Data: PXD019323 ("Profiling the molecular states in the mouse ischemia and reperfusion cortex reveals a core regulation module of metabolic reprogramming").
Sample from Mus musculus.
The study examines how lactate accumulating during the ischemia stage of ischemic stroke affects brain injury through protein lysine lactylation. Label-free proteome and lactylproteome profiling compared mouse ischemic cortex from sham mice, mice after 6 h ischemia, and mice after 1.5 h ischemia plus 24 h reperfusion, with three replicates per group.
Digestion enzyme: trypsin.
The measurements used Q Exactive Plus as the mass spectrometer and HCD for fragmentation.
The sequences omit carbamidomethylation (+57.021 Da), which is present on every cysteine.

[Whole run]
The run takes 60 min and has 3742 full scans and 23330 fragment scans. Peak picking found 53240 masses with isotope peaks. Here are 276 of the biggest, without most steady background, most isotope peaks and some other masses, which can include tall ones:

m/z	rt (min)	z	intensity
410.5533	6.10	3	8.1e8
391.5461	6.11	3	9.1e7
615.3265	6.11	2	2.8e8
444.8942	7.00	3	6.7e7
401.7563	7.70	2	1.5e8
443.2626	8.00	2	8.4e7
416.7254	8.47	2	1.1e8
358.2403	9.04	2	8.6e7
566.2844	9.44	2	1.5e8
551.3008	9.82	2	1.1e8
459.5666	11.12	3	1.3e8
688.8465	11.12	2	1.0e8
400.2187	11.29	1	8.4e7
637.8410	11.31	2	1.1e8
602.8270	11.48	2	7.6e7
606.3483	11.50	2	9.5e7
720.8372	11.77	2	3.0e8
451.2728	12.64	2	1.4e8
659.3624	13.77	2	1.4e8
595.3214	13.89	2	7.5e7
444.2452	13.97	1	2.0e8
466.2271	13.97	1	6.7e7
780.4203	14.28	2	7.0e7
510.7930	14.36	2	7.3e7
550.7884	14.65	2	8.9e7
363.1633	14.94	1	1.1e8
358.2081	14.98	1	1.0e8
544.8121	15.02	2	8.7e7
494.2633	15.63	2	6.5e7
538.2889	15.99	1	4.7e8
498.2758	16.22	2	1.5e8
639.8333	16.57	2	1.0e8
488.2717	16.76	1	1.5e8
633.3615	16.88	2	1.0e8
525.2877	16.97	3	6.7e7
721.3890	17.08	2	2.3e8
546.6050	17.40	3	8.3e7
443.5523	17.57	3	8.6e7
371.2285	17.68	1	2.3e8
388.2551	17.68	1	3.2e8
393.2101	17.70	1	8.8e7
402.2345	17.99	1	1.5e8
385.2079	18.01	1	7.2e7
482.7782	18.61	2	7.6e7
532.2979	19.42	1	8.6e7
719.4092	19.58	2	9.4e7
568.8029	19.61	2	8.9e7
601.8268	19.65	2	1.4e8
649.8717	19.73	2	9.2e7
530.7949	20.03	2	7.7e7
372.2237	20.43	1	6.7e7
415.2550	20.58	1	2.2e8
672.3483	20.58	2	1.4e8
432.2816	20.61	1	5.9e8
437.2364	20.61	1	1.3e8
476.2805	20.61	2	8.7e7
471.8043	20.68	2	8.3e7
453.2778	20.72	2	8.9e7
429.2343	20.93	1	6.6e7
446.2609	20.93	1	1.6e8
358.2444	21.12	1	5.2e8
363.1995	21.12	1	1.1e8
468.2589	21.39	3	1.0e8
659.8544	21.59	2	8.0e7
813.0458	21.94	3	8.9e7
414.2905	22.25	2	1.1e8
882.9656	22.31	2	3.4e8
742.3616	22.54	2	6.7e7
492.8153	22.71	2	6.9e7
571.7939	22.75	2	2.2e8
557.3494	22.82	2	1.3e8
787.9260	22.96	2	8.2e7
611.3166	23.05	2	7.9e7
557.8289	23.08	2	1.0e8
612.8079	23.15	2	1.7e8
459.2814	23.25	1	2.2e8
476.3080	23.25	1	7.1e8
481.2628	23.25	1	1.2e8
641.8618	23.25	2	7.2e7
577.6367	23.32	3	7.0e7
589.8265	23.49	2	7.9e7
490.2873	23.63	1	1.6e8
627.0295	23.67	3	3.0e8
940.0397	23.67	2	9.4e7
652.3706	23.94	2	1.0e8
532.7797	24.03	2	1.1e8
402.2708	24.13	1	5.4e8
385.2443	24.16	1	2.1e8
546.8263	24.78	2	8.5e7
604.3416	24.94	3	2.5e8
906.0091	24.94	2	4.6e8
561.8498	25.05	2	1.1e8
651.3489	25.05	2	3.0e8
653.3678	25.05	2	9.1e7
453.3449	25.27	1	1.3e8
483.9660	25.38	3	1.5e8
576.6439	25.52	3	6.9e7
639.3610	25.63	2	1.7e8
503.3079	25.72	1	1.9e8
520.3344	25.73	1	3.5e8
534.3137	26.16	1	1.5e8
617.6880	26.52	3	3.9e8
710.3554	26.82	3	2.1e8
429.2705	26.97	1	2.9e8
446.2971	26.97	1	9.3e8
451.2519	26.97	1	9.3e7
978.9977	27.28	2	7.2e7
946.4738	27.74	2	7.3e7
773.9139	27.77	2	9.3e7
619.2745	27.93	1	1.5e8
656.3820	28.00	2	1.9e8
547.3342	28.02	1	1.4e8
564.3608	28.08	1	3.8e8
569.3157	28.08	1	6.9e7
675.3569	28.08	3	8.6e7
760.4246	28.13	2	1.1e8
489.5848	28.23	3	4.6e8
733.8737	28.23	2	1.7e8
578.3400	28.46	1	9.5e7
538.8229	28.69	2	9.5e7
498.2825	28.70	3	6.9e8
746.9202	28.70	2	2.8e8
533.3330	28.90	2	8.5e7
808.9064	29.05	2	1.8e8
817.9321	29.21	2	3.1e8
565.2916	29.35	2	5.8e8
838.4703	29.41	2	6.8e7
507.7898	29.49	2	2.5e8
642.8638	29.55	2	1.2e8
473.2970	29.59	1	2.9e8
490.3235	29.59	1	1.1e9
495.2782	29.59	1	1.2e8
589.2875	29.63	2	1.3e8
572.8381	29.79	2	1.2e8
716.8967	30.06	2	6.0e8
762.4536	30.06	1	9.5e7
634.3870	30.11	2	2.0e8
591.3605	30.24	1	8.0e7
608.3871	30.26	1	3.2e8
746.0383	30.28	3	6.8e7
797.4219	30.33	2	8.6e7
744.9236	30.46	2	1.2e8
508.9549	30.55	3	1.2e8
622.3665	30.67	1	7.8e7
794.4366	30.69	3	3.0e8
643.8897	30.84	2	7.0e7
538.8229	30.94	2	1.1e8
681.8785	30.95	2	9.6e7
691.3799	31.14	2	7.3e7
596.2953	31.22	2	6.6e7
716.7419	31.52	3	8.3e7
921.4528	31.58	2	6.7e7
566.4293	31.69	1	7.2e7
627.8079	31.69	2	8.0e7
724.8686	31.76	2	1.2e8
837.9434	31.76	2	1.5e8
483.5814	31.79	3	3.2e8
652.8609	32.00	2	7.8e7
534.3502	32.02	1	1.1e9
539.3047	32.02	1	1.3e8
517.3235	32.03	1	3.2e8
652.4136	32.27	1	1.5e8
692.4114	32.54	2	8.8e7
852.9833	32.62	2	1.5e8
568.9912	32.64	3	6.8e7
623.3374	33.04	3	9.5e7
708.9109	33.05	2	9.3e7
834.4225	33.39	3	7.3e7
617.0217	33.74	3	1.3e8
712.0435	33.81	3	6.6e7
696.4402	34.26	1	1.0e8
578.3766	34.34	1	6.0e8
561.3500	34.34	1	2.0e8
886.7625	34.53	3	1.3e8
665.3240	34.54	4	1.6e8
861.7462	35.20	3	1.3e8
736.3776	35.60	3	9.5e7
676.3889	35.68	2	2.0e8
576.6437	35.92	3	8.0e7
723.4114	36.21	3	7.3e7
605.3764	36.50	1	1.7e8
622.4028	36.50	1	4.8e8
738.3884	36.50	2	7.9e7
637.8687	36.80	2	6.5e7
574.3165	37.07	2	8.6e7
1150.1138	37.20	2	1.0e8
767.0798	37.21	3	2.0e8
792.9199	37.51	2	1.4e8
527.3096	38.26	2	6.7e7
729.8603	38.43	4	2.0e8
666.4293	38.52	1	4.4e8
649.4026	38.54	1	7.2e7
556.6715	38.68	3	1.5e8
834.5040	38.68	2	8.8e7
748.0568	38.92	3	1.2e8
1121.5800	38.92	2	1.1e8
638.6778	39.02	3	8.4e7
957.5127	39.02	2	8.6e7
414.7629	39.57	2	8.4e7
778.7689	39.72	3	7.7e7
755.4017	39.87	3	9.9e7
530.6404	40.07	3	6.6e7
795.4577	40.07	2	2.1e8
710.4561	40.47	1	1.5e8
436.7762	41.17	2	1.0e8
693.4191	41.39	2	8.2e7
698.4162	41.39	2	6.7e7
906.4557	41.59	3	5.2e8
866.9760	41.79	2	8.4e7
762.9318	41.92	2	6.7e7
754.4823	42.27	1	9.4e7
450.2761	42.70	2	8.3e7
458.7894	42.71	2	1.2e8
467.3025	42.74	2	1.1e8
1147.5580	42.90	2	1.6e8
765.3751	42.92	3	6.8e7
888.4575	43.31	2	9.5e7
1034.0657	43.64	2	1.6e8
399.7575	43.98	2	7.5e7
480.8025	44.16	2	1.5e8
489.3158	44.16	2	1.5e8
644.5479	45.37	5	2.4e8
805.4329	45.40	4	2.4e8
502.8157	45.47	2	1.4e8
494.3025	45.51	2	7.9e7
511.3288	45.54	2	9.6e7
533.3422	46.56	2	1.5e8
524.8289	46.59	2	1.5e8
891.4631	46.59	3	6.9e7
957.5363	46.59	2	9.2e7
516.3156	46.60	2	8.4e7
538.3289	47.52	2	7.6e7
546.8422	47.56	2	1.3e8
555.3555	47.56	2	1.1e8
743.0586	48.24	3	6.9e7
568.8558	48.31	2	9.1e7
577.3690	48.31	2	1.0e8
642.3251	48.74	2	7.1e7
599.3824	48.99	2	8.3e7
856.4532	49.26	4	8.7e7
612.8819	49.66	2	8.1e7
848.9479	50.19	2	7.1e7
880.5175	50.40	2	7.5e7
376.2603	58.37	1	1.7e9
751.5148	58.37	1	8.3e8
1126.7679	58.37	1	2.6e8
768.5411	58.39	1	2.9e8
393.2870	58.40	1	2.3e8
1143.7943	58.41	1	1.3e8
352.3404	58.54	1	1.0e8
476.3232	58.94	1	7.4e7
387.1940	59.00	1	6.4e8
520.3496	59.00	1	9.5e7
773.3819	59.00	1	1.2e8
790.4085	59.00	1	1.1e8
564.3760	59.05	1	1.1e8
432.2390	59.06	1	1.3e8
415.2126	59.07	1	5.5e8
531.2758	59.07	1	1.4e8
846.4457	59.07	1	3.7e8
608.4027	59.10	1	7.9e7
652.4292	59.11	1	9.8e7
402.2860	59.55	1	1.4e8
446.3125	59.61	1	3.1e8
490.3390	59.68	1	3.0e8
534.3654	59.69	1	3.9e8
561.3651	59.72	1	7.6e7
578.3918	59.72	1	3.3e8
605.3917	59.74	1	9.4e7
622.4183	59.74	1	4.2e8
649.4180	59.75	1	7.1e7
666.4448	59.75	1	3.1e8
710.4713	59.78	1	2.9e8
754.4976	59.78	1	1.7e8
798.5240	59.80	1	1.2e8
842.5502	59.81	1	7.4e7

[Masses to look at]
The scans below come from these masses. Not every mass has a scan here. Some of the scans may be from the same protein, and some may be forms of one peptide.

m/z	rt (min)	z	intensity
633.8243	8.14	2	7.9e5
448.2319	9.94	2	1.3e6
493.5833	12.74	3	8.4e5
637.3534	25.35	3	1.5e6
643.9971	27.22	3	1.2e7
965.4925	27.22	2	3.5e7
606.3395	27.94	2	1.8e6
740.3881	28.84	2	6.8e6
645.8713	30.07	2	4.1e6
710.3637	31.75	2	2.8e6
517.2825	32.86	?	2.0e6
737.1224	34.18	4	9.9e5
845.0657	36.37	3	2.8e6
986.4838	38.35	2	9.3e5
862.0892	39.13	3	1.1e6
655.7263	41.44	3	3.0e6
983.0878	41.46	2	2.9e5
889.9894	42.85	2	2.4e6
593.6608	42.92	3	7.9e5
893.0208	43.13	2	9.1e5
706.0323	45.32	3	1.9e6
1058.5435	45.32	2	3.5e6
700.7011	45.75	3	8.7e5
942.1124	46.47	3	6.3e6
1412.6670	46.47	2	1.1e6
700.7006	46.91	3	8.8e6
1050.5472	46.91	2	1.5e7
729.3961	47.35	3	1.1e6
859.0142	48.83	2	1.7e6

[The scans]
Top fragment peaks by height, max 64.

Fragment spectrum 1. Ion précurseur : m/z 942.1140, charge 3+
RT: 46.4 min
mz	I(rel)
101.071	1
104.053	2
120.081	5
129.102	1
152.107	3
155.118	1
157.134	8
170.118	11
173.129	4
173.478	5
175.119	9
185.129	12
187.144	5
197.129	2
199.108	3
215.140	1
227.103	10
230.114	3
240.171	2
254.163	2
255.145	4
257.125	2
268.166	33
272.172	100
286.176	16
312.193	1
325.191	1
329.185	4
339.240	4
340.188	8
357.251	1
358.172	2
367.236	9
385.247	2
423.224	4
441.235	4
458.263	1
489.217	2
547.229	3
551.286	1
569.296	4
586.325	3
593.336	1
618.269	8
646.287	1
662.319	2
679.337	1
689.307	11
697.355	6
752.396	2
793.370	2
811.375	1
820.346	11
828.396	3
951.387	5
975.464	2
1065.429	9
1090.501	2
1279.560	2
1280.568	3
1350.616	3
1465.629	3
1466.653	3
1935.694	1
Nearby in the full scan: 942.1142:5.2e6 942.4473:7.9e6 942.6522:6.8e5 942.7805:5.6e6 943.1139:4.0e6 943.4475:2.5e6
Suggested sequence: ALTVPELTQQMFDAK[+86.0368]NMMAACDPR
Certainty: fairly high
Also possible: none
Source protein: Tubulin beta-4B chain (Tubb4b, P68372) (or a close relative)
Fragment annotation:
- 101.071: imm(Q)
- 104.053: imm(M)
- 120.081: imm(F)
- 157.134: a2
- 175.119: y1
- 185.129: b2
- 187.144: int. LT-CO
- 197.129: int. VP
- 199.108: int. PE-CO
- 215.140: int. LT
- 227.103: int. PE
- 230.114: int. TQ
- 254.163: y2-H2O
- 255.145: y2-NH3
- 257.125: int. QQ
- 268.166: b3-H2O
- 272.172: y2
- 286.176: b3
- 329.185: int. K[+86.0368]N
- 340.188: int. PEL
- 357.251: a4
- 358.172: int. TQQ
- 367.236: b4-H2O
- 385.247: b4
- 441.235: int. PELT
- 489.217: int. TQQM
- 547.229: y4
- 569.296: int. PELTQ
- 593.336: b6-H2O
- 618.269: y5
- 689.307: y6
- 697.355: int. PELTQQ
- 820.346: y7
- 951.387: y8
- 1065.429: y9
- 1279.560: y10
- 1280.568: y10 13C
- 1465.629: y12

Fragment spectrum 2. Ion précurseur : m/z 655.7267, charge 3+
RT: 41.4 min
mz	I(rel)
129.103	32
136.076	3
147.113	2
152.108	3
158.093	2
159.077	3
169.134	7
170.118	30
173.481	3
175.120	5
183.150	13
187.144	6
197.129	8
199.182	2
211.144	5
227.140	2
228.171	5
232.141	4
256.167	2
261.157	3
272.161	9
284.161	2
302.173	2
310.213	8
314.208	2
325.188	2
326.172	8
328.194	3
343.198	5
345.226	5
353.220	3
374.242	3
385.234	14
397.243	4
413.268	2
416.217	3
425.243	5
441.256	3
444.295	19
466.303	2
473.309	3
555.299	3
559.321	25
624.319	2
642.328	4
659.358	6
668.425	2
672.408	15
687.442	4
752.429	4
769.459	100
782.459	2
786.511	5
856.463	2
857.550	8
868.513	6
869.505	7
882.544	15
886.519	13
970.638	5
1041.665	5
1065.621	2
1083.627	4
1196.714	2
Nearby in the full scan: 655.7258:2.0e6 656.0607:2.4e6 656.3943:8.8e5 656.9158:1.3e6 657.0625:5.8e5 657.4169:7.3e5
Suggested sequence: VKPVLMNSK[+86.0368]LPLDVLGR
Certainty: fairly high
Also possible: none
Source protein: Epidermal growth factor receptor substrate 15-like 1 (Eps15l1, Q60902)
Fragment annotation:
- 158.093: y1-NH3
- 169.134: int. PV-CO
- 175.120: y1
- 197.129: int. PV
- 211.144: b2-NH3
- 228.171: b2
- 232.141: y2
- 284.161: int. SK[+86.0368]-H2O
- 302.173: int. SK[+86.0368]
- 310.213: int. PVL
- 326.172: int. PLD
- 345.226: y3
- 385.234: y7²⁺
- 416.217: int. NSK[+86.0368]
- 425.243: int. PLDV
- 441.256: int. PVLM
- 444.295: y4
- 555.299: int. PVLMN
- 559.321: y5
- 642.328: int. PVLMNS
- 668.425: b6
- 672.408: y6
- 752.429: y7-NH3
- 769.459: y7
- 782.459: b7
- 882.544: y8
- 1065.621: b9-H2O
- 1083.627: b9
- 1196.714: b10

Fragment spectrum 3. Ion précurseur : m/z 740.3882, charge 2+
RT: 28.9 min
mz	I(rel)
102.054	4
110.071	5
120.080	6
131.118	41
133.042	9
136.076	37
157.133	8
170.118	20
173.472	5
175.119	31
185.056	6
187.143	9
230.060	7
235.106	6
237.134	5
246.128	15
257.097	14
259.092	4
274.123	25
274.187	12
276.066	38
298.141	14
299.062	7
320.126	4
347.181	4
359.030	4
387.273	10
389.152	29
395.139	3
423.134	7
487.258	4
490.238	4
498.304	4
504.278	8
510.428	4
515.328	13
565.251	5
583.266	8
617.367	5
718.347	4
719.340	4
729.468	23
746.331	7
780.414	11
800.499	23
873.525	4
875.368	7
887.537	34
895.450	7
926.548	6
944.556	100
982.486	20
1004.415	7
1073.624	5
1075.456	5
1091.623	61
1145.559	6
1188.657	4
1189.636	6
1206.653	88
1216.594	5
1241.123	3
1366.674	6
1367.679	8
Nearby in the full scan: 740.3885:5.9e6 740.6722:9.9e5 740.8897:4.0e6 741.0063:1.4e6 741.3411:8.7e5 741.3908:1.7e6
Suggested sequence: LCDFGSAK[+86.0368]QLVR
Certainty: fairly high
Also possible: none
Source protein: Glycogen synthase kinase-3 beta (Gsk3b, Q9WV60) (or a close relative)
Fragment annotation:
- 120.080: imm(F)
- 133.042: imm(C(cam))
- 175.119: y1
- 246.128: a2
- 274.123: b2
- 274.187: y2
- 276.066: int. CD
- 320.126: int. DFG
- 387.273: y3
- 389.152: b3
- 423.134: int. CDF
- 498.304: y4-NH3
- 515.328: y4
- 729.468: y5
- 800.499: y6
- 887.537: y7
- 926.548: y8-H2O
- 944.556: y8
- 1073.624: y9-H2O
- 1091.623: y9
- 1188.657: y10-H2O
- 1189.636: y10-NH3
- 1206.653: y10
- 1366.674: y11
- 1367.679: y11 13C

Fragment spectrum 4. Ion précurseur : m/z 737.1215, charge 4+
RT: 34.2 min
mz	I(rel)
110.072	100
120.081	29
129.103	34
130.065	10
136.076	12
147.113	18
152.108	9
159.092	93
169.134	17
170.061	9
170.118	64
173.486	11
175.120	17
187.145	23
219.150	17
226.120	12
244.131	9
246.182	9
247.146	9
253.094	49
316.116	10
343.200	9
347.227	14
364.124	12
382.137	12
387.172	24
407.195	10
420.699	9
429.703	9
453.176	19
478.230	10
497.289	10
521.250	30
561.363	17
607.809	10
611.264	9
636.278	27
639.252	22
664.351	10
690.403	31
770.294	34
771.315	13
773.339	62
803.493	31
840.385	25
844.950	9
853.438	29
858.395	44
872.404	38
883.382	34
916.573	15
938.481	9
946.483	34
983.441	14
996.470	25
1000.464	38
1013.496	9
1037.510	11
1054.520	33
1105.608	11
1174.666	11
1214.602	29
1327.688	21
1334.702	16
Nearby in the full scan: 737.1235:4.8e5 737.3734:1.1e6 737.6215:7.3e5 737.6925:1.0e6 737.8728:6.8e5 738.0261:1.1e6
Suggested sequence: FVIHCNSPVWGADKCEELLEK[+86.0368]TVK
Certainty: fairly high
Also possible: none
Source protein: Core histone macro-H2A.1 (Macroh2a1, Q9QZQ8)
Fragment annotation:
- 110.072: imm(H)
- 120.081: imm(F)
- 129.103: y1-H2O
- 147.113: y1
- 159.092: imm(W)
- 219.150: a2
- 244.131: int. DK
- 246.182: y2
- 247.146: b2
- 347.227: y3
- 420.699: b7-H2O²⁺
- 429.703: b7²⁺
- 478.230: b8²⁺
- 497.289: b4
- 561.363: y4
- 664.351: y16³⁺
- 690.403: y5
- 803.493: y6
- 840.385: b7-H2O
- 853.438: y14²⁺
- 858.395: b7
- 916.573: y7
- 946.483: y15²⁺
- 1054.520: b9
- 1174.666: y9
- 1334.702: y10

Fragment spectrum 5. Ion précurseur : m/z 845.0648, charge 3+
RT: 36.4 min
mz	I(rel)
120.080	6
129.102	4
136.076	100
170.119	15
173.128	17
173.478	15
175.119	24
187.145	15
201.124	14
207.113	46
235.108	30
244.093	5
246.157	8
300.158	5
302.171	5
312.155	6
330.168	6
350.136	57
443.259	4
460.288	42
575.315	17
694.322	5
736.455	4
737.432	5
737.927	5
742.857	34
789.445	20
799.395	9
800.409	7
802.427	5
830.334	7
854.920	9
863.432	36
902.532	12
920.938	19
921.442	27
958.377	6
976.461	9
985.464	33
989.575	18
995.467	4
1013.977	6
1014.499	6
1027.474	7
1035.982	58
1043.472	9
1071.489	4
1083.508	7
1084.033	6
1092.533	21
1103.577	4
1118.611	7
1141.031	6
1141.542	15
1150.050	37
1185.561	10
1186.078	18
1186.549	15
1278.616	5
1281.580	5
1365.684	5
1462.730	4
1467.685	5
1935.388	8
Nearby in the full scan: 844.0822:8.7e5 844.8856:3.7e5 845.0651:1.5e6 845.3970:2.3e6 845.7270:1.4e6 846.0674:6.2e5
Suggested sequence: unidentified

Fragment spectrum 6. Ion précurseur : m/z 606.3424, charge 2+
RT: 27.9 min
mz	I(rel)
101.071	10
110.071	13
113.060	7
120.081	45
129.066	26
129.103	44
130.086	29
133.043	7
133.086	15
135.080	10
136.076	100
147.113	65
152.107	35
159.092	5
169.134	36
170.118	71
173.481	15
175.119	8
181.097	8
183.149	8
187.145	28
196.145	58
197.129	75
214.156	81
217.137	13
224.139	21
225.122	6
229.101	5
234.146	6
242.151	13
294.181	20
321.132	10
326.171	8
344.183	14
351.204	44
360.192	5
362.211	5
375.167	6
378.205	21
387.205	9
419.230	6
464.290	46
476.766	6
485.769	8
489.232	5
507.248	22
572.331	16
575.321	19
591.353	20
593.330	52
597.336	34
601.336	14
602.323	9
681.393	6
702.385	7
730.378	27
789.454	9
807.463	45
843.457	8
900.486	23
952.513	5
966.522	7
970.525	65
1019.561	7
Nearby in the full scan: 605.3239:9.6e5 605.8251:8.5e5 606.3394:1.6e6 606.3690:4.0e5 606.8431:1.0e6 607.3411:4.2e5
Suggested sequence: QIYK[+86.0368]ELGFK
Certainty: fairly high
Also possible: none
Source protein: Prostamide/prostaglandin F synthase (Prxl2b, Q9DB60)
Fragment annotation:
- 101.071: a1
- 120.081: imm(F)
- 129.103: y1-H2O
- 130.086: y1-NH3
- 136.076: imm(Y)
- 147.113: y1
- 214.156: a2
- 224.139: b2-H2O
- 225.122: b2-NH3
- 242.151: b2
- 294.181: y2
- 326.171: int. K[+86.0368]E-H2O
- 344.183: int. K[+86.0368]E
- 351.204: y3
- 378.205: int. YK[+86.0368]
- 387.205: b3-H2O
- 464.290: y4
- 476.766: y7-H2O²⁺
- 485.769: y7²⁺
- 489.232: int. YK[+86.0368]E-H2O
- 507.248: int. YK[+86.0368]E
- 575.321: y5-H2O
- 593.330: y5
- 597.336: precursor-H2O²⁺
- 601.336: b4-H2O
- 602.323: b4-NH3
- 730.378: b5-H2O
- 789.454: y6-H2O
- 807.463: y6
- 843.457: b6-H2O
- 900.486: b7-H2O
- 952.513: y7-H2O
- 970.525: y7

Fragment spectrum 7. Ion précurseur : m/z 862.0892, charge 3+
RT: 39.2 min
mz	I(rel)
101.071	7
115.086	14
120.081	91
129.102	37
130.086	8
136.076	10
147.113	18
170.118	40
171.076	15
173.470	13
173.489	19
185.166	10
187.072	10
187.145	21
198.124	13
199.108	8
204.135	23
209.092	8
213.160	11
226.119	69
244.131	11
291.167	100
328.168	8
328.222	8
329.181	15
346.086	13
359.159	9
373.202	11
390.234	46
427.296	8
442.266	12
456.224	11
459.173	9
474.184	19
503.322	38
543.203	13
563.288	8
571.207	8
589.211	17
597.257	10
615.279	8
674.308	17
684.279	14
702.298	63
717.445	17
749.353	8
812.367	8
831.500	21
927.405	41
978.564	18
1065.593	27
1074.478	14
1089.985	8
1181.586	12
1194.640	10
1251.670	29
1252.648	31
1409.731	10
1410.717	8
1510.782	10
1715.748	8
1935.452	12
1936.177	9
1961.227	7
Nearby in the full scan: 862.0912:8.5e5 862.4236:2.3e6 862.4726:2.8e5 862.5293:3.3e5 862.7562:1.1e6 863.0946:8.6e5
Suggested sequence: DKDDDLPQFTSAGESFNK[+86.0368]LVSGK
Certainty: fairly high
Also possible: none
Source protein: Cytosol aminopeptidase (Lap3, Q9CPY7)
Fragment annotation:
- 101.071: imm(Q)
- 120.081: imm(F)
- 129.102: y1-H2O
- 130.086: y1-NH3
- 147.113: y1
- 171.076: b3-H2O²⁺
- 185.166: int. LV-CO
- 187.072: int. GE
- 204.135: y2
- 213.160: int. LV
- 226.119: b2-H2O
- 244.131: b2
- 291.167: y3
- 328.222: int. K[+86.0368]L
- 329.181: int. NK[+86.0368]
- 346.086: int. DDD
- 359.159: b3
- 390.234: y4
- 427.296: int. K[+86.0368]LV
- 442.266: int. NK[+86.0368]L
- 459.173: int. DDDL
- 474.184: b4
- 503.322: y5
- 563.288: int. SFNK[+86.0368]
- 571.207: b5-H2O
- 589.211: b5
- 684.279: b6-H2O
- 702.298: b6
- 717.445: y6
- 831.500: y7
- 927.405: b8
- 978.564: y8
- 1065.593: y9
- 1074.478: b9
- 1194.640: y10
- 1251.670: y11
- 1409.731: y13
- 1510.782: y14

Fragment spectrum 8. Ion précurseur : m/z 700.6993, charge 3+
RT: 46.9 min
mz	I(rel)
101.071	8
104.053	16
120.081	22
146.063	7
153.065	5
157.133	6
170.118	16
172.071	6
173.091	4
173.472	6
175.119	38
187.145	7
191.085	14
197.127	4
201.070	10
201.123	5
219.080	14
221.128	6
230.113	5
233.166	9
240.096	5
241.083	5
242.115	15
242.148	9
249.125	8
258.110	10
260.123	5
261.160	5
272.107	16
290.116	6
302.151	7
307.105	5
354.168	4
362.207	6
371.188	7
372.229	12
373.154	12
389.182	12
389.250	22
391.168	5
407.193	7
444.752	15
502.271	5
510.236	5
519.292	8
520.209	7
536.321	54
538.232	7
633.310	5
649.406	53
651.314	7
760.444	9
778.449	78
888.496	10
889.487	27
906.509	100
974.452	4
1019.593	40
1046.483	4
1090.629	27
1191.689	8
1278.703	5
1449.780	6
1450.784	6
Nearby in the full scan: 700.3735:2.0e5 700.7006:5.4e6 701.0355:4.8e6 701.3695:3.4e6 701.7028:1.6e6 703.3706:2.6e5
Suggested sequence: MSATFIGNSTAIQELFK[+86.0368]R
Certainty: fairly high
Also possible: none
Source protein: Tubulin beta-4B chain (Tubb4b, P68372) (or a close relative)
Fragment annotation:
- 101.071: imm(Q)
- 104.053: imm(M)
- 120.081: imm(F)
- 172.071: int. GN
- 173.091: int. AT
- 175.119: y1
- 191.085: a2
- 201.070: b2-H2O
- 219.080: b2
- 221.128: int. TF-CO
- 230.113: int. QE-CO
- 233.166: int. FI-CO
- 242.115: int. SAT-H2O
- 249.125: int. TF
- 258.110: int. QE
- 260.123: int. SAT
- 261.160: int. FI
- 272.107: b3-H2O
- 290.116: b3
- 362.207: int. FK[+86.0368]
- 372.229: y2-NH3
- 373.154: b4-H2O
- 389.250: y2
- 391.168: b4
- 407.193: int. SATF
- 444.752: y6-H2O²⁺
- 510.236: a5
- 519.292: y3-NH3
- 536.321: y3
- 538.232: b5
- 633.310: b6-H2O
- 649.406: y4
- 651.314: b6
- 760.444: y5-H2O
- 778.449: y5
- 888.496: y6-H2O
- 889.487: y6-NH3
- 906.509: y6
- 1019.593: y7
- 1090.629: y8
- 1191.689: y9
- 1278.703: y10
- 1449.780: y12
- 1450.784: y12 13C

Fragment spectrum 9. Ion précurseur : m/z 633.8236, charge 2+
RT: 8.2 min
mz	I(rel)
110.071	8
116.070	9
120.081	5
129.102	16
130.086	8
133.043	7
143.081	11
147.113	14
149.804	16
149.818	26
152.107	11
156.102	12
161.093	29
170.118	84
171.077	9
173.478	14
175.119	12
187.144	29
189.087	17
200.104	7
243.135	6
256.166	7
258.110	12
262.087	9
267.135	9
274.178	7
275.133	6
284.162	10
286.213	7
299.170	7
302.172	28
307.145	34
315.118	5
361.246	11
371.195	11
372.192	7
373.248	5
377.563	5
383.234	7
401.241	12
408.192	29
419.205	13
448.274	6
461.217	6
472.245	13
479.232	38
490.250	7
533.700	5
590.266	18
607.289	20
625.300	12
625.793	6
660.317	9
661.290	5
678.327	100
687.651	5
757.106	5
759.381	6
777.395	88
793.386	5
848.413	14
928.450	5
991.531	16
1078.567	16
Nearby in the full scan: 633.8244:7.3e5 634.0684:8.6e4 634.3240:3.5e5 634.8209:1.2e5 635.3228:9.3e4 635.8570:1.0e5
Suggested sequence: TSSK[+86.0368]VAQATCK
Certainty: fairly high
Also possible: none
Source protein: Hydroxymethylglutaryl-CoA lyase, mitochondrial (Hmgcl, P38060)
Fragment annotation:
- 129.102: y1-H2O
- 130.086: y1-NH3
- 133.043: imm(C(cam))
- 147.113: y1
- 161.093: a2
- 171.077: b2-H2O
- 189.087: b2
- 200.104: int. AQ
- 258.110: b3-H2O
- 262.087: int. TC
- 274.178: int. SK[+86.0368]-CO
- 284.162: int. SK[+86.0368]-H2O
- 302.172: int. SK[+86.0368]
- 307.145: y2
- 372.192: int. AQAT
- 401.241: int. SK[+86.0368]V
- 408.192: y3
- 461.217: y4-H2O
- 472.245: b4-H2O
- 479.232: y4
- 490.250: b4
- 590.266: y5-NH3
- 607.289: y5
- 660.317: y6-H2O
- 678.327: y6
- 759.381: y7-H2O
- 777.395: y7
- 991.531: y8
- 1078.567: y9

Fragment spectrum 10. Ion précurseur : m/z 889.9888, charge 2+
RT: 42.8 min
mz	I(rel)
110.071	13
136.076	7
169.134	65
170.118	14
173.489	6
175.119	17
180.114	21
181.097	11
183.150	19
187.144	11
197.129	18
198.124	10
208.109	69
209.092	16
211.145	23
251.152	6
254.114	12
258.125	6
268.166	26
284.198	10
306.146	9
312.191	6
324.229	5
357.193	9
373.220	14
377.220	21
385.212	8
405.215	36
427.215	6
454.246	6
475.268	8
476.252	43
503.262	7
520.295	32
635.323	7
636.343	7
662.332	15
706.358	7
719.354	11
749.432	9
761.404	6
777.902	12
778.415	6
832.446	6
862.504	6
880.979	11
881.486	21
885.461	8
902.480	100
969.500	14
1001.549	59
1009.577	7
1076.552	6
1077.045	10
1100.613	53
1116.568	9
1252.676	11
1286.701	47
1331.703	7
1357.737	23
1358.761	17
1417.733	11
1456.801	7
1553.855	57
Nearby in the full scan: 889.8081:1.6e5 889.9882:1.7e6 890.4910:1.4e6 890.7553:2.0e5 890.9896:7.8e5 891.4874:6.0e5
Suggested sequence: QPPVAWVVPVADK[+86.0368]MR
Certainty: fairly high
Also possible: none
Source protein: Epidermal growth factor receptor substrate 15-like 1 (Eps15l1, Q60902)
Fragment annotation:
- 169.134: int. PV-CO
- 175.119: y1
- 197.129: int. PV
- 198.124: a2
- 208.109: b2-H2O
- 209.092: b2-NH3
- 258.125: int. AW
- 268.166: int. PVA
- 306.146: b3-NH3
- 357.193: int. VAW
- 405.215: b4-NH3
- 454.246: int. PVAW
- 475.268: b5-H2O
- 476.252: b5-NH3
- 503.262: y3-NH3
- 520.295: y3
- 635.323: y4
- 662.332: b6-NH3
- 706.358: y5
- 761.404: b7-NH3
- 880.979: precursor-H2O²⁺
- 881.486: precursor-H2O²⁺ 13C
- 885.461: y7-NH3
- 902.480: y7
- 1001.549: y8
- 1100.613: y9
- 1286.701: y10
- 1357.737: y11
- 1456.801: y12
- 1553.855: y13

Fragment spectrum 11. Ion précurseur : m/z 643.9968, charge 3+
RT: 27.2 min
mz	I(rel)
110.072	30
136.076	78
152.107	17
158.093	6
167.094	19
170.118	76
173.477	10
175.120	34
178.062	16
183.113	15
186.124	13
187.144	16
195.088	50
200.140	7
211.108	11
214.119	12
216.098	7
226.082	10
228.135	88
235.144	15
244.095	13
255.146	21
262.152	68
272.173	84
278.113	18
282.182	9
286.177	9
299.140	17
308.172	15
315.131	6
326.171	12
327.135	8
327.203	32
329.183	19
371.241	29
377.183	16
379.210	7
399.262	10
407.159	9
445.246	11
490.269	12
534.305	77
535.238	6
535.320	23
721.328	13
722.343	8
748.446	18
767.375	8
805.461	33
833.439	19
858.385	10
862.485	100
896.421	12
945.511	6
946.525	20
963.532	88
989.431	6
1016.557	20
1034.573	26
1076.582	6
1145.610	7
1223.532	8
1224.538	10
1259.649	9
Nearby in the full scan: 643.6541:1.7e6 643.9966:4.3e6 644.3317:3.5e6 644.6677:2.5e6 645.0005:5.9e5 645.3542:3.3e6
Suggested sequence: INVYYNEATGGK[+86.0368]YVPR
Certainty: fairly high
Also possible: none
Source protein: Tubulin beta-4B chain (Tubb4b, P68372)
Fragment annotation:
- 136.076: imm(Y)
- 158.093: y1-NH3
- 175.120: y1
- 186.124: y3²⁺
- 200.140: a2
- 211.108: b2-NH3
- 214.119: int. NV
- 216.098: int. TGG
- 226.082: int. NE-H2O
- 228.135: b2
- 244.095: int. NE
- 255.146: y2-NH3
- 272.173: y2
- 278.113: int. YN
- 299.140: int. YY-CO
- 315.131: int. NEA
- 327.135: int. YY
- 327.203: b3
- 329.183: int. GGK[+86.0368]
- 371.241: y3
- 377.183: int. NVY
- 407.159: int. YNE
- 490.269: b4
- 534.305: y4
- 748.446: y5
- 767.375: b6
- 805.461: y6
- 862.485: y7
- 896.421: b7
- 945.511: y8-H2O
- 963.532: y8
- 1016.557: y9-H2O
- 1034.573: y9
- 1145.610: y10-H2O
- 1259.649: y11-H2O

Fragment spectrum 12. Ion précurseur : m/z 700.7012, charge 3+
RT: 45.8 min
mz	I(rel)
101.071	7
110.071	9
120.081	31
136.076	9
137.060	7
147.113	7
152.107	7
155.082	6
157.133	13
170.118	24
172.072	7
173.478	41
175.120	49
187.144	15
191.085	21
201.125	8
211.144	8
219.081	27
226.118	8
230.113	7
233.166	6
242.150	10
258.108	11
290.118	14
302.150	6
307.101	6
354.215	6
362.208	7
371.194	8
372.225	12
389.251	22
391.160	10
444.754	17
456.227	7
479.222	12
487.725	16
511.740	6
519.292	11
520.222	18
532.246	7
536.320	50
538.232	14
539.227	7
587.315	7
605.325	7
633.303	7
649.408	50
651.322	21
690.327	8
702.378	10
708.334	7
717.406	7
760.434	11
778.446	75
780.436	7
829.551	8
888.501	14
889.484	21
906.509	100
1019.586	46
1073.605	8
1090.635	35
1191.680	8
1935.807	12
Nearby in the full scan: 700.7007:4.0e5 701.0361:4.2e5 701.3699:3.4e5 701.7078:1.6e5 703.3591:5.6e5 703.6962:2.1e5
The same precursor as scan 8. The peaks in common include scan 8's y2, y3, y4, y5, y6, y7, y8 and y9.
Suggested sequence: MSATFIGNSTAIQELFK[+86.0368]R
Certainty: fairly high
Also possible: none
Source protein: Tubulin beta-4B chain (Tubb4b, P68372) (or a close relative)
Fragment annotation:
- 101.071: imm(Q)
- 120.081: imm(F)
- 172.072: int. GN
- 175.120: y1
- 191.085: a2
- 219.081: b2
- 230.113: int. QE-CO
- 242.150: int. IQ
- 258.108: int. QE
- 290.118: b3
- 362.208: int. FK[+86.0368]
- 371.194: int. IQE
- 372.225: y2-NH3
- 389.251: y2
- 391.160: b4
- 444.754: y6-H2O²⁺
- 519.292: y3-NH3
- 520.222: b5-H2O
- 536.320: y3
- 538.232: b5
- 633.303: b6-H2O
- 649.408: y4
- 651.322: b6
- 690.327: b7-H2O
- 708.334: b7
- 760.434: y5-H2O
- 778.446: y5
- 888.501: y6-H2O
- 889.484: y6-NH3
- 906.509: y6
- 1019.586: y7
- 1073.605: y8-NH3
- 1090.635: y8
- 1191.680: y9

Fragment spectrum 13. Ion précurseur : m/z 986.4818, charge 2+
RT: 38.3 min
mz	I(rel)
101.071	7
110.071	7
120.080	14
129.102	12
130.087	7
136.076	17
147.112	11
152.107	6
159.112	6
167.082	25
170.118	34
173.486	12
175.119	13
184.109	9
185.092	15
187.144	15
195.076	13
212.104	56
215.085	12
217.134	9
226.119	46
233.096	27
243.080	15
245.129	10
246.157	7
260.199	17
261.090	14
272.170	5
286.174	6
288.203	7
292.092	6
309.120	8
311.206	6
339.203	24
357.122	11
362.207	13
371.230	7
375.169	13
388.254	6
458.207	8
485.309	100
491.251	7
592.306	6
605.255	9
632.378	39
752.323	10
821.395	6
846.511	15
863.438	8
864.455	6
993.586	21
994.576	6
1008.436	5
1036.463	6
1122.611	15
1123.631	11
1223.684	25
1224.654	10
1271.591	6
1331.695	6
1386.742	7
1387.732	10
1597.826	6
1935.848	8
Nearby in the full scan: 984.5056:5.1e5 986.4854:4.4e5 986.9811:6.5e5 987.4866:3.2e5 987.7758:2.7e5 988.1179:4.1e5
Suggested sequence: EMNPNYTEFK[+86.0368]FPQIK
Certainty: fairly high
Also possible: none
Source protein: Glycogen synthase kinase-3 beta (Gsk3b, Q9WV60) (or a close relative)
Fragment annotation:
- 101.071: imm(Q)
- 120.080: imm(F)
- 129.102: y1-H2O
- 130.087: y1-NH3
- 136.076: imm(Y)
- 147.112: y1
- 184.109: int. NP-CO
- 212.104: int. NP
- 217.134: int. FP-CO
- 226.119: int. PQ
- 233.096: a2
- 243.080: b2-H2O
- 245.129: int. FP
- 260.199: y2
- 261.090: b2
- 339.203: int. PQI
- 357.122: b3-H2O
- 362.207: int. FK[+86.0368]
- 371.230: y3-NH3
- 375.169: int. PNY
- 388.254: y3
- 485.309: y4
- 491.251: int. EFK[+86.0368]
- 605.255: int. PNYTE
- 632.378: y5
- 752.323: int. PNYTEF
- 846.511: y6
- 993.586: y7
- 1122.611: y8
- 1223.684: y9
- 1386.742: y10
- 1597.826: y12

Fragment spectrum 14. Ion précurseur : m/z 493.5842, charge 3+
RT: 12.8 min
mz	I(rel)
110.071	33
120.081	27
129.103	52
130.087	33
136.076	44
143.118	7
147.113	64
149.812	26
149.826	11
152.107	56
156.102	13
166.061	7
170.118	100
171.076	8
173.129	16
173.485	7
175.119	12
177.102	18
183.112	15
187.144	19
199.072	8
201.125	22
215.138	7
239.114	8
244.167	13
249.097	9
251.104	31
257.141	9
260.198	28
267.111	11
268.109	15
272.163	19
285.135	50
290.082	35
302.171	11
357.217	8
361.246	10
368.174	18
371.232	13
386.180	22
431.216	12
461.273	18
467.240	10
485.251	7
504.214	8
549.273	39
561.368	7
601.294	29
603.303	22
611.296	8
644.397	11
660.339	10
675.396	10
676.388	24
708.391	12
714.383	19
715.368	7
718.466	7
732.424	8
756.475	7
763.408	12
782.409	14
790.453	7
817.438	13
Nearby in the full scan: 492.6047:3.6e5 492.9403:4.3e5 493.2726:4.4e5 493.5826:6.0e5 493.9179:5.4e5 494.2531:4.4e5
Suggested sequence: FHTVSGSK[+86.0368]CEIK
Certainty: fairly high
Also possible: none
Source protein: Heterogeneous nuclear ribonucleoprotein A/B (Hnrnpab, Q99020)
Fragment annotation:
- 110.071: imm(H)
- 120.081: imm(F)
- 129.103: y1-H2O
- 130.087: y1-NH3
- 147.113: y1
- 257.141: a2
- 260.198: y2
- 285.135: b2
- 368.174: b3-H2O
- 371.232: y3-H2O
- 386.180: b3
- 467.240: b4-H2O
- 485.251: b4
- 504.214: int. K[+86.0368]CE
- 549.273: y4
- 611.296: b6-H2O
- 763.408: y5

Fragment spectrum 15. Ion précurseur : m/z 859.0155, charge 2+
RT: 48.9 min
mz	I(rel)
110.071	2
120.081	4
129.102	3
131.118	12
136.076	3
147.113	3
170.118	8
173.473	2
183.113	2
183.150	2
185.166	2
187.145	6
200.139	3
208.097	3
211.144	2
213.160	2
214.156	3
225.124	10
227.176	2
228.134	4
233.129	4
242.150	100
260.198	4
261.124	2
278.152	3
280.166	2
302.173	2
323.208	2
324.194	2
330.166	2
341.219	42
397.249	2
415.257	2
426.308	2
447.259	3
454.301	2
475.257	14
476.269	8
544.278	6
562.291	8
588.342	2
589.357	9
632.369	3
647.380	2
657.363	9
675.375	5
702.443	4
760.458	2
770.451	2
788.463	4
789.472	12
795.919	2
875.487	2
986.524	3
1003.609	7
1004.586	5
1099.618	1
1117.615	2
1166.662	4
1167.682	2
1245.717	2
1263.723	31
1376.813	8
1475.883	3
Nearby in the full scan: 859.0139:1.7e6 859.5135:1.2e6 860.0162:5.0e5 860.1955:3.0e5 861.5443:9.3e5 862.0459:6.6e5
Suggested sequence: IQVLPYK[+86.0368]SILSELK
Certainty: fairly high
Also possible: none
Source protein: Xaa-Pro aminopeptidase 1 (Xpnpep1, Q6P1B1)
Fragment annotation:
- 129.102: y1-H2O
- 136.076: imm(Y)
- 147.113: y1
- 183.150: int. LP-CO
- 185.166: int. VL-CO
- 200.139: int. QV-CO
- 211.144: int. LP
- 213.160: int. VL
- 214.156: a2
- 225.124: b2-NH3
- 227.176: int. IL
- 228.134: int. QV
- 233.129: int. PY-CO
- 242.150: b2
- 260.198: y2
- 261.124: int. PY
- 302.173: int. K[+86.0368]S
- 323.208: b3-H2O
- 324.194: b3-NH3
- 330.166: int. LSE
- 341.219: b3
- 415.257: int. K[+86.0368]SI
- 426.308: a4
- 454.301: b4
- 475.257: int. PYK[+86.0368]
- 476.269: y4
- 562.291: int. PYK[+86.0368]S
- 588.342: int. LPYK[+86.0368]
- 589.357: y5
- 632.369: y10²⁺
- 675.375: int. PYK[+86.0368]SI
- 702.443: y6
- 788.463: int. PYK[+86.0368]SIL
- 789.472: y7
- 1003.609: y8
- 1166.662: y9
- 1245.717: y10-H2O
- 1263.723: y10
- 1376.813: y11
- 1475.883: y12

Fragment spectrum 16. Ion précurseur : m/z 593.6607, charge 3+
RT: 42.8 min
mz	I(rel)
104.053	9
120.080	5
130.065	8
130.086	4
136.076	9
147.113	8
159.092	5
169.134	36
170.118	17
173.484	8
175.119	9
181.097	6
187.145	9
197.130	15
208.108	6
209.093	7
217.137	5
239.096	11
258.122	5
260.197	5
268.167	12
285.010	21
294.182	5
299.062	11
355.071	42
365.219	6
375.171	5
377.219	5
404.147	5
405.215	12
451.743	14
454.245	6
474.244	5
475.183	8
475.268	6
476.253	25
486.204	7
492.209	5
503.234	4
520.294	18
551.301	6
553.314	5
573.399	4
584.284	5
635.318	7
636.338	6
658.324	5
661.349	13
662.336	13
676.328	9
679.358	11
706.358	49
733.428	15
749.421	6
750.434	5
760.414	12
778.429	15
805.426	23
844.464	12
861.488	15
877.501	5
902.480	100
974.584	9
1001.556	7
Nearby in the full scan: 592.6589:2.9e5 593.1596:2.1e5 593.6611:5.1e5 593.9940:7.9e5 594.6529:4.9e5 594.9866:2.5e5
Same neutral mass as scan 10, in a different charge state and at about the same time. Recurring here: that scan's y1, y3, y4, y5, y7 and y8.
Suggested sequence: QPPVAWVVPVADK[+86.0368]MR
Certainty: fairly high
Also possible: none
Source protein: Epidermal growth factor receptor substrate 15-like 1 (Eps15l1, Q60902)
Fragment annotation:
- 104.053: imm(M)
- 159.092: imm(W)
- 169.134: int. PV-CO
- 175.119: y1
- 197.130: int. PV
- 208.108: b2-H2O
- 209.093: b2-NH3
- 268.167: int. PVA
- 294.182: int. PPV
- 365.219: int. PPVA
- 405.215: b4-NH3
- 451.743: y7²⁺
- 454.245: int. PVAW
- 475.268: b5-H2O
- 476.253: b5-NH3
- 520.294: y3
- 551.301: int. PPVAW
- 553.314: int. PVAWV
- 635.318: y4
- 661.349: b6-H2O
- 662.336: b6-NH3
- 679.358: b6
- 706.358: y5
- 750.434: a7
- 760.414: b7-H2O
- 778.429: b7
- 805.426: y6
- 877.501: b8
- 902.480: y7
- 1001.556: y8

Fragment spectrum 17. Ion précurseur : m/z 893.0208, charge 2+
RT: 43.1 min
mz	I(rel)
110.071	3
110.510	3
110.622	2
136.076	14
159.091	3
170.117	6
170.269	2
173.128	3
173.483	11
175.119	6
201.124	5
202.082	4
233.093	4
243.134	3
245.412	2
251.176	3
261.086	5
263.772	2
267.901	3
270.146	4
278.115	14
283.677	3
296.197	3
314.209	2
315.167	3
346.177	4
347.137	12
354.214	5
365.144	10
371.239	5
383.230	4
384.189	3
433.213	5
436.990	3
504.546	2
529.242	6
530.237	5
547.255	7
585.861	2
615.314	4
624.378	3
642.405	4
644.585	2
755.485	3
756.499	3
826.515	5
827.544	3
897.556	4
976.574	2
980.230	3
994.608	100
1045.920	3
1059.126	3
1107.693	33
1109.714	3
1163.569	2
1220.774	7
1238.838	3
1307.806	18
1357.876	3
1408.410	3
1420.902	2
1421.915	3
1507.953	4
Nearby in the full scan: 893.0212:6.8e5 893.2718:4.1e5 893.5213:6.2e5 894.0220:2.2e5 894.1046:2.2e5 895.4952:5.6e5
Suggested sequence: YNSLSILPAALGK[+86.0368]PVR
Certainty: fairly high
Also possible: none
Source protein: Prostamide/prostaglandin F synthase (Prxl2b, Q9DB60)
Fragment annotation:
- 136.076: imm(Y)
- 173.128: int. SL-CO
- 175.119: y1
- 201.124: int. SL
- 202.082: int. NS
- 261.086: b2-NH3
- 278.115: b2
- 296.197: int. LSI-H2O
- 314.209: int. LSI
- 315.167: int. NSL
- 347.137: b3-H2O
- 354.214: y3-NH3
- 365.144: b3
- 371.239: y3
- 547.255: b5-H2O
- 624.378: int. PAALGK[+86.0368]
- 642.405: y5
- 755.485: y6
- 826.515: y7
- 897.556: y8
- 994.608: y9
- 1107.693: y10
- 1220.774: y11
- 1307.806: y12
- 1420.902: y13
- 1421.915: y13 13C

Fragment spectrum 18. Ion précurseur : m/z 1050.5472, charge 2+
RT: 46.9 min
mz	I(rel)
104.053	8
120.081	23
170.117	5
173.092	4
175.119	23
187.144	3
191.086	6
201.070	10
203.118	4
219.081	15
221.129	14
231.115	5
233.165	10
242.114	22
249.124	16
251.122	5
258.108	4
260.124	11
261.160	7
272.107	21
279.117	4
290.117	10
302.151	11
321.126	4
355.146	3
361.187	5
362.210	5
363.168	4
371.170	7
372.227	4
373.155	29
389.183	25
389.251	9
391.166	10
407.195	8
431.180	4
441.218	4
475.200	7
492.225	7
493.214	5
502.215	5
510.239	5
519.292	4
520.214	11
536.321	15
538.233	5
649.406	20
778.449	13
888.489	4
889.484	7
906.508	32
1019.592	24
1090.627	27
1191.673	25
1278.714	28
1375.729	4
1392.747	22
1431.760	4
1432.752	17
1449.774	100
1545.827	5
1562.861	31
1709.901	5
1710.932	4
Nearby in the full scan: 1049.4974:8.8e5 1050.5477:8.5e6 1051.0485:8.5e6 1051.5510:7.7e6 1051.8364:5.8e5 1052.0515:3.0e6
The same neutral mass as scan 12, at another charge. The peaks in common include scan 12's y2, y3, y4, y5, y6, y7, y8 and y9.
Suggested sequence: MSATFIGNSTAIQELFK[+86.0368]R
Certainty: fairly high
Also possible: none
Source protein: Tubulin beta-4B chain (Tubb4b, P68372) (or a close relative)
Fragment annotation:
- 104.053: imm(M)
- 120.081: imm(F)
- 173.092: int. AT
- 175.119: y1
- 191.086: a2
- 201.070: b2-H2O
- 219.081: b2
- 221.129: int. TF-CO
- 231.115: int. TF-H2O
- 233.165: int. FI-CO
- 242.114: int. SAT-H2O
- 249.124: int. TF
- 258.108: int. QE
- 260.124: int. SAT
- 261.160: int. FI
- 272.107: b3-H2O
- 290.117: b3
- 362.210: int. FK[+86.0368]
- 363.168: a4
- 372.227: y2-NH3
- 373.155: b4-H2O
- 389.251: y2
- 391.166: b4
- 407.195: int. SATF
- 510.239: a5
- 519.292: y3-NH3
- 536.321: y3
- 538.233: b5
- 649.406: y4
- 778.449: y5
- 888.489: y6-H2O
- 889.484: y6-NH3
- 906.508: y6
- 1019.592: y7
- 1090.627: y8
- 1191.673: y9
- 1278.714: y10
- 1375.729: y11-NH3
- 1392.747: y11
- 1431.760: y12-H2O
- 1432.752: y12-NH3
- 1449.774: y12
- 1545.827: y13-NH3
- 1562.861: y13

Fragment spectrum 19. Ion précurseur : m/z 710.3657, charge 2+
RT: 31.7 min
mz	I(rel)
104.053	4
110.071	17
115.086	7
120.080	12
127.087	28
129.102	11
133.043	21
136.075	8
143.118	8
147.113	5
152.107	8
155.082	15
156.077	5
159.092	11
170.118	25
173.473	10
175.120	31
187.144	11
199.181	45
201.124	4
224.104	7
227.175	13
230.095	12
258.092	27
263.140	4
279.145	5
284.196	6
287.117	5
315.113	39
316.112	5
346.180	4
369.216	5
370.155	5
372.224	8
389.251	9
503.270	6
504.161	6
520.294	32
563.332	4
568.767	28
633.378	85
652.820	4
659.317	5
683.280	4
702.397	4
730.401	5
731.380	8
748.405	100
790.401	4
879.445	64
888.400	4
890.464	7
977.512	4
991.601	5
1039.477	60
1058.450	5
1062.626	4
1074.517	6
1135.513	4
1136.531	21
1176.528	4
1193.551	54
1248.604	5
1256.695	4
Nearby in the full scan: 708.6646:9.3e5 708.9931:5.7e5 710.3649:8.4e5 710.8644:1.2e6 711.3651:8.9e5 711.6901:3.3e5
Suggested sequence: LLGPCMDIMK[+86.0368]R
Certainty: fairly high
Also possible: none
Source protein: cAMP-dependent protein kinase type II-alpha regulatory subunit (Prkar2a, P12367)
Fragment annotation:
- 104.053: imm(M)
- 127.087: int. GP-CO
- 133.043: imm(C(cam))
- 155.082: int. GP
- 175.120: y1
- 199.181: a2
- 227.175: b2
- 230.095: int. PC-CO
- 258.092: int. PC
- 284.196: b3
- 315.113: int. GPC
- 346.180: int. MK[+86.0368]
- 372.224: y2-NH3
- 389.251: y2
- 503.270: y3-NH3
- 504.161: int. PCMD
- 520.294: y3
- 568.767: y8²⁺
- 633.378: y4
- 731.380: y5-NH3
- 748.405: y5
- 879.445: y6
- 1039.477: y7
- 1136.531: y8
- 1176.528: y9-NH3
- 1193.551: y9

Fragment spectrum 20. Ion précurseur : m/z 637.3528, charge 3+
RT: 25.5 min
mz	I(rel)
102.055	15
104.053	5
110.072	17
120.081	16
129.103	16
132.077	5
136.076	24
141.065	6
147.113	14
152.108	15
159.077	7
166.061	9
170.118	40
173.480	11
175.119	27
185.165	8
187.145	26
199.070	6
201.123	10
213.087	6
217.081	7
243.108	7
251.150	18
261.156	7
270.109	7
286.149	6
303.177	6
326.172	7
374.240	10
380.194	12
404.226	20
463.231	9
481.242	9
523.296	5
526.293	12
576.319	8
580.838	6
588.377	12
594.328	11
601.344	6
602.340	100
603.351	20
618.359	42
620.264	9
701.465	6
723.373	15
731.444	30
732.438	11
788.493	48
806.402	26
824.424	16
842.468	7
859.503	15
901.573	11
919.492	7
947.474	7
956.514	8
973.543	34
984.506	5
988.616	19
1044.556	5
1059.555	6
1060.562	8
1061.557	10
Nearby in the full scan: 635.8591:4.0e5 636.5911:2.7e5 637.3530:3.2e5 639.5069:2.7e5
Suggested sequence: IHETIETINQLK[+86.0368]TQR
Certainty: fairly high
Also possible: none
Source protein: SWI/SNF-related matrix-associated actin-dependent regulator of chromatin subfamily D member 1 (Smarcd1, Q61466)
Fragment annotation:
- 102.055: imm(E)
- 110.072: imm(H)
- 175.119: y1
- 251.150: b2
- 286.149: y2-NH3
- 303.177: y2
- 380.194: b3
- 404.226: y3
- 463.231: b4-H2O
- 481.242: b4
- 576.319: b5-H2O
- 594.328: b5
- 618.359: y4
- 723.373: b6
- 731.444: y5
- 806.402: b7-H2O
- 824.424: b7
- 842.468: y6-NH3
- 859.503: y6
- 919.492: b8-H2O
- 956.514: y7-NH3
- 973.543: y7

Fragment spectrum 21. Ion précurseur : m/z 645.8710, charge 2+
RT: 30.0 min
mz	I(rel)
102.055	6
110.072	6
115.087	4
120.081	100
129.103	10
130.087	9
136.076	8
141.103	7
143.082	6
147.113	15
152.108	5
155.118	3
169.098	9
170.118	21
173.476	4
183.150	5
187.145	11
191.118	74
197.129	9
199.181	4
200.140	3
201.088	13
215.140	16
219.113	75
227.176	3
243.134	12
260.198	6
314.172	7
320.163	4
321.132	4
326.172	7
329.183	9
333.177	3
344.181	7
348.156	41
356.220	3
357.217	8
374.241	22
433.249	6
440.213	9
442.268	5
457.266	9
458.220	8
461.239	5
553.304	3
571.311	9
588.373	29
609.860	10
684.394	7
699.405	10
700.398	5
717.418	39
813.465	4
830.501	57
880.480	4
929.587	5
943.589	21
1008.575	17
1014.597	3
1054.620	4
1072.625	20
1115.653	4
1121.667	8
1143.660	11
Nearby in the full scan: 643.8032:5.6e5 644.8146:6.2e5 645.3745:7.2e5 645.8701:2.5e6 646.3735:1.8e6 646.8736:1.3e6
Suggested sequence: FAEIIEK[+86.0368]NLK
Certainty: fairly high
Also possible: none
Source protein: Cytosol aminopeptidase (Lap3, Q9CPY7)
Fragment annotation:
- 102.055: imm(E)
- 120.081: imm(F)
- 129.103: y1-H2O
- 130.087: y1-NH3
- 147.113: y1
- 191.118: a2
- 199.181: int. II-CO
- 201.088: int. AE
- 215.140: int. EI-CO
- 219.113: b2
- 227.176: int. II
- 243.134: int. EI
- 260.198: y2
- 314.172: int. AEI
- 320.163: a3
- 326.172: int. EK[+86.0368]-H2O
- 329.183: int. K[+86.0368]N
- 344.181: int. EK[+86.0368]
- 348.156: b3
- 356.220: int. EII
- 357.217: y3-NH3
- 374.241: y3
- 433.249: a4
- 442.268: int. K[+86.0368]NL
- 457.266: int. IEK[+86.0368]
- 461.239: b4
- 571.311: int. IEK[+86.0368]N
- 588.373: y4
- 699.405: y5-H2O
- 717.418: y5
- 830.501: y6
- 943.589: y7
- 1054.620: y8-H2O
- 1072.625: y8
- 1143.660: y9

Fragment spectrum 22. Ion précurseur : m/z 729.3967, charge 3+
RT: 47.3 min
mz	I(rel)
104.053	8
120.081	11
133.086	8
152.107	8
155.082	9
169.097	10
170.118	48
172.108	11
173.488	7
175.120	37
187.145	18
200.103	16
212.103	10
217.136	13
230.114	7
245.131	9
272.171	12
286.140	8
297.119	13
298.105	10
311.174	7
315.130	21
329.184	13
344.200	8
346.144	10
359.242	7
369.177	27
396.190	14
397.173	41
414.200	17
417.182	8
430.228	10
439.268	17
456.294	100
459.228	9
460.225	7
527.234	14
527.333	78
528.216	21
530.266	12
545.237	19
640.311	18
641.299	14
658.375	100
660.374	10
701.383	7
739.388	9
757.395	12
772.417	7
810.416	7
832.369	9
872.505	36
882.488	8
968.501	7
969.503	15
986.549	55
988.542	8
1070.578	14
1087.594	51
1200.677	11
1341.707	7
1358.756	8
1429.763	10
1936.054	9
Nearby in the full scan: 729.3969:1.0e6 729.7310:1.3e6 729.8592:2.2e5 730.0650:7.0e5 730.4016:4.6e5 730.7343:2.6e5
Suggested sequence: QADVMIVAGTLTNK[+86.0368]MAPALR
Certainty: fairly high
Also possible: none
Source protein: NADH dehydrogenase [ubiquinone] iron-sulfur protein 7, mitochondrial (Ndufs7, Q9DC70)
Fragment annotation:
- 104.053: imm(M)
- 169.097: int. AP
- 172.108: a2
- 175.120: y1
- 200.103: b2
- 212.103: int. AGT-H2O
- 217.136: int. MI-CO
- 230.114: int. AGT
- 245.131: int. MI
- 286.140: int. ADV
- 297.119: b3-H2O
- 298.105: b3-NH3
- 315.130: b3
- 329.184: int. NK[+86.0368]
- 344.200: int. VMI
- 346.144: int. DVM
- 359.242: y3
- 396.190: b4-H2O
- 397.173: b4-NH3
- 414.200: b4
- 417.182: int. ADVM
- 430.228: int. TNK[+86.0368]
- 439.268: y4-NH3
- 456.294: y4
- 459.228: int. DVMI
- 460.225: int. NK[+86.0368]M
- 527.234: b5-H2O
- 527.333: y5
- 528.216: b5-NH3
- 545.237: b5
- 640.311: b6-H2O
- 641.299: b6-NH3
- 658.375: y6
- 739.388: b7-H2O
- 757.395: b7
- 810.416: b8-H2O
- 872.505: y7
- 968.501: b10-H2O
- 986.549: y8
- 1070.578: y9-NH3
- 1087.594: y9
- 1200.677: y10
- 1341.707: y12-NH3
- 1358.756: y12

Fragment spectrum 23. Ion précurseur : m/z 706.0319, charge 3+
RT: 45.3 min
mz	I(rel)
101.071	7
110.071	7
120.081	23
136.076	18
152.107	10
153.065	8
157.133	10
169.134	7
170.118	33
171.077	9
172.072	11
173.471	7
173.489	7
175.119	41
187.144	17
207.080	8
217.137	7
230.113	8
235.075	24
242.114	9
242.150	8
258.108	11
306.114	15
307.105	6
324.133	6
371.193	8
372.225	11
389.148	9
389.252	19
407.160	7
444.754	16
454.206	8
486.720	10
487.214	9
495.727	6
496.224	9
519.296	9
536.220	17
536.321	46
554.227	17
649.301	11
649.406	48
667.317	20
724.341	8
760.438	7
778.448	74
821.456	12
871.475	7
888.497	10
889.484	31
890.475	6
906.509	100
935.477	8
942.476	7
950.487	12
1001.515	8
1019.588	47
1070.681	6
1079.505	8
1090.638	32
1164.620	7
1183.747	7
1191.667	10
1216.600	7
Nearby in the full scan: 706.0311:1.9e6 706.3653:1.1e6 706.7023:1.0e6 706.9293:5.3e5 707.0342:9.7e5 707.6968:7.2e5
Against scan 12, this peptide measures about 15.99 Da heavier. Shared peaks include scan 12's y2, y3, y4, y5, y6, y7, y8 and y9. Shifted by that mass: that scan's b2 to 235.075, b3 to 306.114, b4 to 407.160, b5 to 554.227, b6 to 667.317.
Suggested sequence: M[+15.9949]SATFIGNSTAIQELFK[+86.0368]R
Certainty: fairly high
Also possible: none
Source protein: Tubulin beta-4B chain (Tubb4b, P68372) (or a close relative)
Fragment annotation:
- 101.071: imm(Q)
- 120.081: imm(F)
- 171.077: b2-CH4SO
- 172.072: int. GN
- 175.119: y1
- 207.080: a2
- 230.113: int. QE-CO
- 235.075: b2
- 242.114: b3-CH4SO
- 242.150: int. IQ
- 258.108: int. QE
- 306.114: b3
- 371.193: int. IQE
- 372.225: y2-NH3
- 389.148: b4-H2O
- 389.252: y2
- 407.160: b4
- 444.754: y6-H2O²⁺
- 519.296: y3-NH3
- 536.220: b5-H2O
- 536.321: y3
- 554.227: b5
- 649.301: b6-H2O
- 649.406: y4
- 667.317: b6
- 724.341: b7
- 760.438: y5-H2O
- 778.448: y5
- 888.497: y6-H2O
- 889.484: y6-NH3
- 906.509: y6
- 1019.588: y7
- 1090.638: y8
- 1191.667: y9

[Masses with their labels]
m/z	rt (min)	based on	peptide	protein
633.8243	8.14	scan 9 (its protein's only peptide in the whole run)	TSSK[+86.0368]VAQATCK	Hmgcl (rests on one peptide)
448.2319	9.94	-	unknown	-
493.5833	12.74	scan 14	FHTVSGSK[+86.0368]CEIK	Hnrnpab
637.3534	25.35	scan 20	IHETIETINQLK[+86.0368]TQR	Smarcd1
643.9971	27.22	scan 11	INVYYNEATGGK[+86.0368]YVPR	Tubb4b
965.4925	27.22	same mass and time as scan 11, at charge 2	INVYYNEATGGK[+86.0368]YVPR	Tubb4b
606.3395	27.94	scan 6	QIYK[+86.0368]ELGFK	Prxl2b
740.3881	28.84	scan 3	LCDFGSAK[+86.0368]QLVR	Gsk3b (or a close relative)
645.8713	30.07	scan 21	FAEIIEK[+86.0368]NLK	Lap3
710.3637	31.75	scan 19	LLGPCMDIMK[+86.0368]R	Prkar2a
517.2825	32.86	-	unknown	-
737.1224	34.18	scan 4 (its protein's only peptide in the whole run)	FVIHCNSPVWGADKCEELLEK[+86.0368]TVK	Macroh2a1 (rests on one peptide)
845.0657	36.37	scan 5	unknown	-
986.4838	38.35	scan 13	EMNPNYTEFK[+86.0368]FPQIK	Gsk3b (or a close relative)
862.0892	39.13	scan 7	DKDDDLPQFTSAGESFNK[+86.0368]LVSGK	Lap3
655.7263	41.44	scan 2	VKPVLMNSK[+86.0368]LPLDVLGR	Eps15l1
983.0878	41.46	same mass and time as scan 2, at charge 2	VKPVLMNSK[+86.0368]LPLDVLGR	Eps15l1
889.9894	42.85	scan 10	QPPVAWVVPVADK[+86.0368]MR	Eps15l1
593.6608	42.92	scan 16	QPPVAWVVPVADK[+86.0368]MR	Eps15l1
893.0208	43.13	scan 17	YNSLSILPAALGK[+86.0368]PVR	Prxl2b
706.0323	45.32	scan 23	M[+15.9949]SATFIGNSTAIQELFK[+86.0368]R	Tubb4b (or a close relative)
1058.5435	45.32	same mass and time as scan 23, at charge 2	M[+15.9949]SATFIGNSTAIQELFK[+86.0368]R	Tubb4b (or a close relative)
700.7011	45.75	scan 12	MSATFIGNSTAIQELFK[+86.0368]R	Tubb4b (or a close relative)
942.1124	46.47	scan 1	ALTVPELTQQMFDAK[+86.0368]NMMAACDPR	Tubb4b (or a close relative)
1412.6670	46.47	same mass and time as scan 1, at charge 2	ALTVPELTQQMFDAK[+86.0368]NMMAACDPR	Tubb4b (or a close relative)
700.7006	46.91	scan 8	MSATFIGNSTAIQELFK[+86.0368]R	Tubb4b (or a close relative)
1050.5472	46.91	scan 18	MSATFIGNSTAIQELFK[+86.0368]R	Tubb4b (or a close relative)
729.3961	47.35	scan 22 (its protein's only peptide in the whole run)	QADVMIVAGTLTNK[+86.0368]MAPALR	Ndufs7 (rests on one peptide)
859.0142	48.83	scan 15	IQVLPYK[+86.0368]SILSELK	Xpnpep1

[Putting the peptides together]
- Scans 1, 8, 11, 12, 18 and 23: 3 peptides of Tubulin beta-4B chain (Tubb4b, P68372). These scans cover residues 47-62, 283-306 and 363-380 of its 445 residues. 2 of the peptides could also come from a close relative.
- Scans 2, 10 and 16: 2 peptides of Epidermal growth factor receptor substrate 15-like 1 (Eps15l1, Q60902). These scans cover residues 150-166 and 262-276 of its 907 residues.
- Scans 3 and 13: 2 peptides of Glycogen synthase kinase-3 beta (Gsk3b, Q9WV60). These scans cover residues 198-209 and 283-297 of its 420 residues. Each could also come from a close relative.
- Scans 6 and 17: 2 peptides of Prostamide/prostaglandin F synthase (Prxl2b, Q9DB60). These scans cover residues 98-106 and 108-123 of its 201 residues.
- Scans 7 and 21: 2 peptides of Cytosol aminopeptidase (Lap3, Q9CPY7). These scans cover residues 44-66 and 215-224 of its 519 residues.